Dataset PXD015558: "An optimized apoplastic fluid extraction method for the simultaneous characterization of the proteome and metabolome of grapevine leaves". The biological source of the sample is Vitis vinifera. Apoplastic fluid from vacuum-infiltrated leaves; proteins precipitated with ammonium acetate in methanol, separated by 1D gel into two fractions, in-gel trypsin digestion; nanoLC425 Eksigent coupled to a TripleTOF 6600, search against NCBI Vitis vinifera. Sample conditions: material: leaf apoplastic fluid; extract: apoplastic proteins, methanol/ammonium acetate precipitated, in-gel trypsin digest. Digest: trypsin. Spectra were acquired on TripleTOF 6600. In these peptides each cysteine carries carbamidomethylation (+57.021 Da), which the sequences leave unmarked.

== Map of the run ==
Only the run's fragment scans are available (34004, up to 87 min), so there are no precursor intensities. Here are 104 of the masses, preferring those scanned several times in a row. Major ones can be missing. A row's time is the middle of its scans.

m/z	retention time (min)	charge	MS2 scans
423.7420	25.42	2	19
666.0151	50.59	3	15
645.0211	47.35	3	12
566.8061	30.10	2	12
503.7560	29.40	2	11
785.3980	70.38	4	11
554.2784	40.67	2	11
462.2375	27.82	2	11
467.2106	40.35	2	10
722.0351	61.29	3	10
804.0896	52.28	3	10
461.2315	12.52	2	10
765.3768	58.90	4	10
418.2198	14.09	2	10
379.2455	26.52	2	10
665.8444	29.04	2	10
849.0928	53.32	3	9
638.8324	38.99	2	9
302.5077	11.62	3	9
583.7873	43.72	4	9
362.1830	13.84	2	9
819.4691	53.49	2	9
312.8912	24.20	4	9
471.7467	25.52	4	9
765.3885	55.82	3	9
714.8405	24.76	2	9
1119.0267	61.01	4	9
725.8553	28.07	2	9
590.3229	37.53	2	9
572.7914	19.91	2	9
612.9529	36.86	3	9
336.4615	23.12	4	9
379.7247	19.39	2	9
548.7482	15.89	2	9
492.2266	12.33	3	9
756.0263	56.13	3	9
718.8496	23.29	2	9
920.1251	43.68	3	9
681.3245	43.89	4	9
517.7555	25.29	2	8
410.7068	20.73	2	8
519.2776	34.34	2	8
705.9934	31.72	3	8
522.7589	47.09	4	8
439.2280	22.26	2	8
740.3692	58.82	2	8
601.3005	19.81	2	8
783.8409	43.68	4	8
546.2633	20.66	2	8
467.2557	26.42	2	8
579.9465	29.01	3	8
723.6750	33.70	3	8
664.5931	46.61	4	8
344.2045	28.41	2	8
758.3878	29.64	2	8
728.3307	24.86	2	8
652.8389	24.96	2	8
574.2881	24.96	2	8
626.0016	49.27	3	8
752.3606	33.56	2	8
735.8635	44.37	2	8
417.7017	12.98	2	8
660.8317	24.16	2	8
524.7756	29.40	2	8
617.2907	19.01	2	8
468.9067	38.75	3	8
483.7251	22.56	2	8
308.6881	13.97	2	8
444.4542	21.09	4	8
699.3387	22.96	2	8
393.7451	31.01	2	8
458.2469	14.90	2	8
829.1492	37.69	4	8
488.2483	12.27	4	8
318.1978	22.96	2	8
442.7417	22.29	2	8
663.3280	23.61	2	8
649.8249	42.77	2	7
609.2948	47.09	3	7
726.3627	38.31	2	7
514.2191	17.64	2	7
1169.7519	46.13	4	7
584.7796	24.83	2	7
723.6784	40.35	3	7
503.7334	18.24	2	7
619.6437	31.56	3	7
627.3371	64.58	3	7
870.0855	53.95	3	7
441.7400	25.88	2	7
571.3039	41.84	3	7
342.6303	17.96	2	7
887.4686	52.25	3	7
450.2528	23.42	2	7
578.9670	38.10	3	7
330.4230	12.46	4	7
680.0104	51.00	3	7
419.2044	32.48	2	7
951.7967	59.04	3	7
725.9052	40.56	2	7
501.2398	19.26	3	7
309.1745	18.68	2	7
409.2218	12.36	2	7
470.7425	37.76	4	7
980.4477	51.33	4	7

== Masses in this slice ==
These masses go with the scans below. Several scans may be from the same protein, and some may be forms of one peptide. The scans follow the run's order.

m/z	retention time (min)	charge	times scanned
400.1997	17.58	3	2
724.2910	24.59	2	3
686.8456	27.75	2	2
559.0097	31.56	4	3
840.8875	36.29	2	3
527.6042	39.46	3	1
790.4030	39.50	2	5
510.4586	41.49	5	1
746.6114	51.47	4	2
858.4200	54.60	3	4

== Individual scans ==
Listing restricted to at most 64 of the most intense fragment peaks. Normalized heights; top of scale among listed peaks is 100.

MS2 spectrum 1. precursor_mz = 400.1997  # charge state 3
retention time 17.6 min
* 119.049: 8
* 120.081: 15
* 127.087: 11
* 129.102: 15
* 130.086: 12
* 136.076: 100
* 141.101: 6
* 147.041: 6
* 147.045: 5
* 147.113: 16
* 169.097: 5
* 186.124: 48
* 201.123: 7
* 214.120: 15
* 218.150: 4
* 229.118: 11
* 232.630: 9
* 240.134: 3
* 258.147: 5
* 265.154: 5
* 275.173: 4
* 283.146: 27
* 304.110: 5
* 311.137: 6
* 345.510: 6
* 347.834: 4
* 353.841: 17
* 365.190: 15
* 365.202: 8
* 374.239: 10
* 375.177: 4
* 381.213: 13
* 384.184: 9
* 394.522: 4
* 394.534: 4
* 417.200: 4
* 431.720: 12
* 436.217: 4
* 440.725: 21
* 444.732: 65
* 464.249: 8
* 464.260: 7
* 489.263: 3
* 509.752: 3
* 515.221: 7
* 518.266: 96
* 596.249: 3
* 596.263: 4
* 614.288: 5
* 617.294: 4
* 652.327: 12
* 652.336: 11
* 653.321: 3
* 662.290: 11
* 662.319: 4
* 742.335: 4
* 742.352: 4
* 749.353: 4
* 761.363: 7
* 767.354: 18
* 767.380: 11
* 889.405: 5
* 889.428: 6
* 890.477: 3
Call: YFNREDVQK - 90%
Protein: Carboxypeptidase (SCPL35_3, A0A438ECZ7)
Fragment matches: 120.081 F immonium | 129.102 y1-H2O | 130.086 y1-NH3 | 136.076 Y immonium | 147.113 y1 | 258.147 y2-NH3 | 275.173 y2 | 283.146 a2 | 311.137 b2 | 374.239 y3 | 394.522 parent-NH3+++ | 436.217 y7-NH3++ | 444.732 y7++ | 489.263 y4 | 509.752 y8-NH3++ | 515.221 internal-NRED | 518.266 y8++

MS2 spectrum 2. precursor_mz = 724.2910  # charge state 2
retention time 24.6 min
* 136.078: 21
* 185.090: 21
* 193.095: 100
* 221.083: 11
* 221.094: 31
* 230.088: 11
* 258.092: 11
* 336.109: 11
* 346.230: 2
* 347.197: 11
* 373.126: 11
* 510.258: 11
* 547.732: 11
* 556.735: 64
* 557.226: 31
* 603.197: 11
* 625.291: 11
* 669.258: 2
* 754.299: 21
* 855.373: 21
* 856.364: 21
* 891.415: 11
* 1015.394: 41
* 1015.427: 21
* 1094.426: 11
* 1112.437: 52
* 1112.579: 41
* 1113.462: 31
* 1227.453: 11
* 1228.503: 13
Call: GYDPCTEDYAEK - 99%
Protein: Carboxypeptidase (SCPL35_3, A0A438ECZ7)
Fragment matches: 136.078 Y immonium | 193.095 a2 | 221.094 b2 | 258.092 internal-PC | 336.109 b3 | 347.197 y3 | 510.258 y4 | 547.732 y9-H2O++ | 556.735 y9++ | 625.291 y5 | 754.299 y6 | 855.373 y7 | 856.364 y7 isotope | 1015.394 y8 | 1094.426 y9-H2O | 1112.437 y9 | 1227.453 y10

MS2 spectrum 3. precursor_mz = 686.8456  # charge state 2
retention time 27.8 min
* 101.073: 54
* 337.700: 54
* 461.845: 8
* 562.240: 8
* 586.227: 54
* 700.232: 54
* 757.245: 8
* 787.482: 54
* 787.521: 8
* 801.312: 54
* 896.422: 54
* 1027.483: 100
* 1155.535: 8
Call: [Gln->pyro-Glu]-QSYSHNTILQAK - 90%
Protein: GDSL esterase/lipase (VITISV_031355, A5AJW9)
Fragment matches: 101.073 Q immonium | 586.227 b5 | 787.482 y7 | 801.312 b7 | 1027.483 b9 | 1155.535 b10

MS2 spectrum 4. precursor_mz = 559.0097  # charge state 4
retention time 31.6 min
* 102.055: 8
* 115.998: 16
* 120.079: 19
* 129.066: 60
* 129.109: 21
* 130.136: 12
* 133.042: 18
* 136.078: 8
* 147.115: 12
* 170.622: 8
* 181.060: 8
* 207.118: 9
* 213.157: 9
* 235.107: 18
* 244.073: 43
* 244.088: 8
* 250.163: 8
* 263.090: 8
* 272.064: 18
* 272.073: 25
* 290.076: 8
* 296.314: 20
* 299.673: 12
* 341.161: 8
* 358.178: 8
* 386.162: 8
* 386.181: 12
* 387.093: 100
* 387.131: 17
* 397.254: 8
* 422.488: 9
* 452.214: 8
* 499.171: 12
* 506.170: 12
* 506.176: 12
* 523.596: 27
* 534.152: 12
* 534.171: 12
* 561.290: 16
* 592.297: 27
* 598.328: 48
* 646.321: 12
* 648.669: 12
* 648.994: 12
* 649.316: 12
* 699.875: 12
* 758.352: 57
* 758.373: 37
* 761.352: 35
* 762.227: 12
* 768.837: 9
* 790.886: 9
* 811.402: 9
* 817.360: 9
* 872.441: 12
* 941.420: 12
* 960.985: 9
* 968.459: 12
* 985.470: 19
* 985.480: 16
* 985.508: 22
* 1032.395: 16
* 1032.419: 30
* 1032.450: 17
Call: ECDFIRDNPTNLCSNHIK - 99%
Protein: Carboxypeptidase (SCPL35_3, A0A438ECZ7)
Fragment matches: 102.055 a1 | 120.079 F immonium | 133.042 C(cam) immonium | 147.115 y1 | 272.073 b2-H2O | 290.076 b2 | 299.673 y5++ | 386.181 internal-RDN | 387.093 b3-H2O | 397.254 y3 | 499.171 internal-CSNH | 523.596 y13+++ | 534.171 b4-H2O | 561.290 y14+++ | 592.297 y10++ | 598.328 y5 | 648.669 y16+++ | 648.994 y16+++ isotope | 649.316 y11++ | 758.352 y6 | 968.459 y8-NH3 | 985.480 y8 | 1032.419 b8-H2O

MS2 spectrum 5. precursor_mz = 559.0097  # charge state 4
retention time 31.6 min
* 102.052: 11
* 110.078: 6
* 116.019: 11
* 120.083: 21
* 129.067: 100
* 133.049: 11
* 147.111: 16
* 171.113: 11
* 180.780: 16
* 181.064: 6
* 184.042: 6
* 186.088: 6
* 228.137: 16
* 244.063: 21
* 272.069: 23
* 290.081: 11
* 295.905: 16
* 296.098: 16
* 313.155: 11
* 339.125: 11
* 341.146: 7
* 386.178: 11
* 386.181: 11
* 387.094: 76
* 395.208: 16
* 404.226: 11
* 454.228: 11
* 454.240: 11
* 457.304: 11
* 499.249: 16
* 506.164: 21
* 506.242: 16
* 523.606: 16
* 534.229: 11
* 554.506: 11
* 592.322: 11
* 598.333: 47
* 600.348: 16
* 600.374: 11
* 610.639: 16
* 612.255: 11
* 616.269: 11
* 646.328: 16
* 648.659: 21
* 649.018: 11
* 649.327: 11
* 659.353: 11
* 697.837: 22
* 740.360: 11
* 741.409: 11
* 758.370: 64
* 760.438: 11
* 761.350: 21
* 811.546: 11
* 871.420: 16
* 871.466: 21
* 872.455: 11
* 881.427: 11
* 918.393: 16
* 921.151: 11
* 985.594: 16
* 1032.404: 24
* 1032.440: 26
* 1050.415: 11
Same precursor as scan 4 and at about the same time. Recurring here: scan 4's b2, y1, y5, y6, y11++, y13+++ and y16+++.
Call: ECDFIRDNPTNLCSNHIK - 90%
Protein: Carboxypeptidase (SCPL35_3, A0A438ECZ7)
Fragment matches: 102.052 a1 | 120.083 F immonium | 147.111 y1 | 171.113 y4+++ | 228.137 internal-NL | 272.069 b2-H2O | 290.081 b2 | 313.155 internal-NPT | 386.181 internal-RDN | 387.094 b3-H2O | 395.208 y10+++ | 523.606 y13+++ | 554.506 parent-H2O++++ | 592.322 y10++ | 598.333 y5 | 616.269 b10-NH3++ | 648.659 y16+++ | 649.327 y11++ | 697.837 y12-H2O++ | 740.360 y6-H2O | 758.370 y6 | 871.466 y7 | 872.455 y7 isotope | 918.393 b7-H2O | 1032.404 b8-H2O | 1050.415 b8

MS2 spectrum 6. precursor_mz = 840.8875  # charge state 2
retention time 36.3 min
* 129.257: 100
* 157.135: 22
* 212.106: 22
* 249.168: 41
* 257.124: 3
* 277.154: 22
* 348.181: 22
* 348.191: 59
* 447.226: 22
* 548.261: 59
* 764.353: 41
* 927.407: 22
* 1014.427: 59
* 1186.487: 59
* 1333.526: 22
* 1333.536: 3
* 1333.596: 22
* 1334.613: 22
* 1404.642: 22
Call: IYAFGDSYTDTGNTR - 90%
Protein: GDSL esterase/lipase (VITISV_031355, A5AJW9)
Fragment matches: 249.168 a2 | 277.154 b2 | 348.191 b3 | 447.226 y4 | 548.261 y5 | 764.353 y7 | 927.407 y8 | 1014.427 y9 | 1186.487 y11 | 1333.536 y12 | 1404.642 y13

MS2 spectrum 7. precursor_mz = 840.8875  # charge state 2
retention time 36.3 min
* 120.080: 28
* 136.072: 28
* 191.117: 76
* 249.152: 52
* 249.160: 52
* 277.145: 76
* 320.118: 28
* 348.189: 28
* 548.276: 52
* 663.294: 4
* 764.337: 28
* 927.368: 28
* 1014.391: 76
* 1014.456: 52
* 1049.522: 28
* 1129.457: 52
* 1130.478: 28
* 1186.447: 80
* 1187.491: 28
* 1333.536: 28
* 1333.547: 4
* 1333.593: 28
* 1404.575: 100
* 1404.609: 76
The same precursor as scan 6 and at about the same time. The peaks in common include scan 6's b3, y7 and y12.
Call: IYAFGDSYTDTGNTR - 90%
Protein: GDSL esterase/lipase (VITISV_031355, A5AJW9)
Fragment matches: 120.080 F immonium | 136.072 Y immonium | 249.160 a2 | 277.145 b2 | 320.118 internal-FGD | 348.189 b3 | 548.276 y5 | 663.294 y6 | 764.337 y7 | 927.368 y8 | 1014.456 y9 | 1129.457 y10 | 1130.478 y10 isotope | 1186.447 y11 | 1333.547 y12 | 1404.609 y13

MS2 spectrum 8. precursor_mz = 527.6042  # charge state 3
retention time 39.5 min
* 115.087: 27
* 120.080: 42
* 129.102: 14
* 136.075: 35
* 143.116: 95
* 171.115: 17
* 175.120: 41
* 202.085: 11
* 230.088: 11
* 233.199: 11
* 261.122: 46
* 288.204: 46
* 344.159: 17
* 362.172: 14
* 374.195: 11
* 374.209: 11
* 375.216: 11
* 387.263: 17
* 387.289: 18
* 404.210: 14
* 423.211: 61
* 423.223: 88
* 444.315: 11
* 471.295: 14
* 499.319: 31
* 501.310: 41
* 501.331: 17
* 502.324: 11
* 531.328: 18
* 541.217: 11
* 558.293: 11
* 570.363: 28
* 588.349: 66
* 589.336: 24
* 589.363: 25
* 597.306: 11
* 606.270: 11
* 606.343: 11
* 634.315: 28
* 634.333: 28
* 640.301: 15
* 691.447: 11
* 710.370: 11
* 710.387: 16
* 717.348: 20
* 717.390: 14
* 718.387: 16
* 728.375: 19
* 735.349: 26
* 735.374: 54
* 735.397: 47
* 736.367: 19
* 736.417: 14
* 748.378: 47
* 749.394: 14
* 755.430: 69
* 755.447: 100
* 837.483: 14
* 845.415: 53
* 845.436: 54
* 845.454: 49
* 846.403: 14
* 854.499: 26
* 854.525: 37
Call: LPYPYTPCSNVIR via the M+1 peak - 99%
Protein: Carboxypeptidase (SCPL35_3, A0A438ECZ7)
Fragment matches: 136.075 Y immonium | 175.120 y1 | 288.204 y2 | 344.159 internal-PYT-H2O | 362.172 internal-PYT | 374.209 b3 | 423.223 y7++ | 501.310 y4 | 588.349 y5 | 634.315 b5 | 735.374 b6 | 736.367 b6 isotope | 748.378 y6 | 749.394 y6 isotope | 845.436 y7

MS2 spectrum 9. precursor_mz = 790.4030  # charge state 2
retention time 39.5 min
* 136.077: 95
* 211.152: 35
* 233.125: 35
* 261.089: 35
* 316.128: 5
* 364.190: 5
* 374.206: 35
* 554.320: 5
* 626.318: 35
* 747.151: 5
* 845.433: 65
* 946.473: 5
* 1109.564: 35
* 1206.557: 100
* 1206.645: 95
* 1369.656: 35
Call: LPYPYTPCSNVIR - 90%
Protein: Carboxypeptidase (SCPL35_3, A0A438ECZ7)
Fragment matches: 136.077 Y immonium | 374.206 b3 | 845.433 y7 | 946.473 y8 | 1109.564 y9 | 1369.656 y11

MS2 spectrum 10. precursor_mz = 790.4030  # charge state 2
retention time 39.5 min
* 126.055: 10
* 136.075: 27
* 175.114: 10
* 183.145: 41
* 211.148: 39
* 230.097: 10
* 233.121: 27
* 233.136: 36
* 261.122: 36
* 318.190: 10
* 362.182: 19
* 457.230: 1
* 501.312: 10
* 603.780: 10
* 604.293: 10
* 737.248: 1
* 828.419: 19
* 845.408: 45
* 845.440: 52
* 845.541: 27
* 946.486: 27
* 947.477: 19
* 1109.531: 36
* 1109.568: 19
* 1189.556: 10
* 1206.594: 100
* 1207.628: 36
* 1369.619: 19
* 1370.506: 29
Call: LPYPYTPCSNVIR - 99%
Protein: Carboxypeptidase (SCPL35_3, A0A438ECZ7)
Fragment matches: 136.075 Y immonium | 175.114 y1 | 183.145 a2 | 211.148 b2 | 261.122 internal-PY | 501.312 y4 | 603.780 y10++ | 828.419 y7-NH3 | 845.440 y7 | 946.486 y8 | 947.477 y8 isotope | 1109.531 y9 | 1189.556 y10-NH3 | 1206.594 y10 | 1369.619 y11

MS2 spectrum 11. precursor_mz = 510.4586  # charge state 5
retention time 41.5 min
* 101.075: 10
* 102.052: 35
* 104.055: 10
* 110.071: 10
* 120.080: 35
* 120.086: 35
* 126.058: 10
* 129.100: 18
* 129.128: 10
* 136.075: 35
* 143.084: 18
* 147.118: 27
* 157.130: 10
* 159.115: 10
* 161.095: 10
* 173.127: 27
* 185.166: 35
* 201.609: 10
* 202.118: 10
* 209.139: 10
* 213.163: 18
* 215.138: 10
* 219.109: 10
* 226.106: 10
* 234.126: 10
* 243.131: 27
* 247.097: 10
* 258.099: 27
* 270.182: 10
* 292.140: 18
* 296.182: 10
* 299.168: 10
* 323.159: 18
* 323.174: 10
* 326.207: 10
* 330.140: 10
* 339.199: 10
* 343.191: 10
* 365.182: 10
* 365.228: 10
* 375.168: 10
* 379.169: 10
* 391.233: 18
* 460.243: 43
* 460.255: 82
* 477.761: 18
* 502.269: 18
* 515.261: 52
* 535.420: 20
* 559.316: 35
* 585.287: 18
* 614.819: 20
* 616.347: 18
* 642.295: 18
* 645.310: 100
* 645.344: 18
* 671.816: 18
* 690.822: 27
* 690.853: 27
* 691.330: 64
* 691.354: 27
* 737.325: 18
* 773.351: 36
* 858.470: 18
Call: YKVPQLEIVPNS[Phospho]AEERLHSMK - 85%; else YKVPQLEIVPNSAEERLHS[Phospho]MK - 10%
The fragments leave the site open.
Protein: Alpha-S1-casein (CSN1S1, P02662, Bos taurus), a common contaminant
Fragment matches, taking the likeliest candidate: 102.052 E immonium | 104.055 M immonium | 110.071 H immonium | 129.100 y1-H2O | 136.075 Y immonium | 147.118 y1 | 299.168 y5-H2O++ | 339.199 internal-PQL | 365.182 y3 | 365.228 b6++ | 391.233 b3 | 477.761 b8-NH3++ | 515.261 y8++ | 585.287 y10-H3PO4++ | 616.347 b5 | 642.295 y11-H3PO4++ | 645.310 b16+++ | 690.853 y12-H3PO4++ | 691.354 y12-H3PO4++ isotope | 858.470 b7

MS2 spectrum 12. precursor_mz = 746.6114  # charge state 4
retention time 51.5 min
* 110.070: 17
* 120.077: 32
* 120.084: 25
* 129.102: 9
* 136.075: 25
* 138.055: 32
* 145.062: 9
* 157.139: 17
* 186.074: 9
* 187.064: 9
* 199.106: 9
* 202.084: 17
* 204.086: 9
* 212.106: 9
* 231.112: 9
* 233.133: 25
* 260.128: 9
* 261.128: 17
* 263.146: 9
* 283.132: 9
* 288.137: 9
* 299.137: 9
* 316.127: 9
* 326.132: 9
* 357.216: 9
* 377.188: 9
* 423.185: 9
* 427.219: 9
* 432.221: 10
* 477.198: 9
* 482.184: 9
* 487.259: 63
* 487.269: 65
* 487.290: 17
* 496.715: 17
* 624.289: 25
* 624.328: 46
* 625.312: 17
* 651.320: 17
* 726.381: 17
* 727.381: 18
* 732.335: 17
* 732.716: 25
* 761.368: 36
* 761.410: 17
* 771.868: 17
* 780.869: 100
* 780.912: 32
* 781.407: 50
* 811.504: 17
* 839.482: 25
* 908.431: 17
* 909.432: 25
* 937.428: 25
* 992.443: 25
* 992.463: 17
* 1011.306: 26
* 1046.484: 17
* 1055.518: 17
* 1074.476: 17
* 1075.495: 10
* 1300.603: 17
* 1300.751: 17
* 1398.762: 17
Call: SATGPNAFTYVSNLPYGSTFFHHPTNR - 90%
Protein: GDSL esterase/lipase (VITISV_031355, A5AJW9)
Fragment matches: 110.070 H immonium | 136.075 Y immonium | 260.128 b3 | 299.137 b4-H2O | 487.259 y4 | 624.328 y5 | 732.335 y12++ | 761.368 y6 | 771.868 y13-H2O++ | 780.869 y13++ | 908.431 y7 | 992.443 b10-H2O | 1055.518 y8 | 1300.603 y11

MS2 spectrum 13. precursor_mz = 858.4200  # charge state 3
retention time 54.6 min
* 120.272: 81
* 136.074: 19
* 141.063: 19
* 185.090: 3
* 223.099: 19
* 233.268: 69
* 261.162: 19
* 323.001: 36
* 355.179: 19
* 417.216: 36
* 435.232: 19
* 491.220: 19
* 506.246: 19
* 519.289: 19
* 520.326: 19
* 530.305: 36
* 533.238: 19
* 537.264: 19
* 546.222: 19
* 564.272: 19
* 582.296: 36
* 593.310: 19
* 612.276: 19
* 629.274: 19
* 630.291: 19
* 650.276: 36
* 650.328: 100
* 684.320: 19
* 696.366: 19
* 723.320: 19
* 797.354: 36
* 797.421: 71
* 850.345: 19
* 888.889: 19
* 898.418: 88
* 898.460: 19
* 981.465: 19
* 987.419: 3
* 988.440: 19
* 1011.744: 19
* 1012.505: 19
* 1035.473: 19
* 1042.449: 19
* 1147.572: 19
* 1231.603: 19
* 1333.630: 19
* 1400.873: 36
Call: no reliable match

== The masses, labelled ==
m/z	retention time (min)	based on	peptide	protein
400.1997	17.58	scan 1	YFNREDVQK	Carboxypeptidase (A0A438ECZ7)
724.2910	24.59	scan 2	GYDPCTEDYAEK	Carboxypeptidase (A0A438ECZ7)
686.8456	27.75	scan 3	[Gln->pyro-Glu]-QSYSHNTILQAK	GDSL esterase/lipase (A5AJW9)
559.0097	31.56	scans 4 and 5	ECDFIRDNPTNLCSNHIK	Carboxypeptidase (A0A438ECZ7)
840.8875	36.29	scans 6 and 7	IYAFGDSYTDTGNTR	GDSL esterase/lipase (A5AJW9)
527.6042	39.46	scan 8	LPYPYTPCSNVIR via the M+1 peak	Carboxypeptidase (A0A438ECZ7)
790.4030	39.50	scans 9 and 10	LPYPYTPCSNVIR	Carboxypeptidase (A0A438ECZ7)
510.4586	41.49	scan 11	YKVPQLEIVPNS[Phospho]AEERLHSMK (site uncertain)	CSN1S1 of Bos taurus, a contaminant
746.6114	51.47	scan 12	SATGPNAFTYVSNLPYGSTFFHHPTNR	GDSL esterase/lipase (A5AJW9)
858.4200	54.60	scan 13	unknown	-

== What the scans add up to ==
- Scans 1, 2, 4, 5, 8, 9 and 10: 4 peptides of Carboxypeptidase (SCPL35_3, A0A438ECZ7). These scans cover residues 263-280, 329-349 and 358-370 of its 482 residues.
- Scans 3, 6, 7 and 12: 3 peptides of GDSL esterase/lipase (VITISV_031355, A5AJW9). These scans cover residues 44-85 and 262-273 of its 385 residues.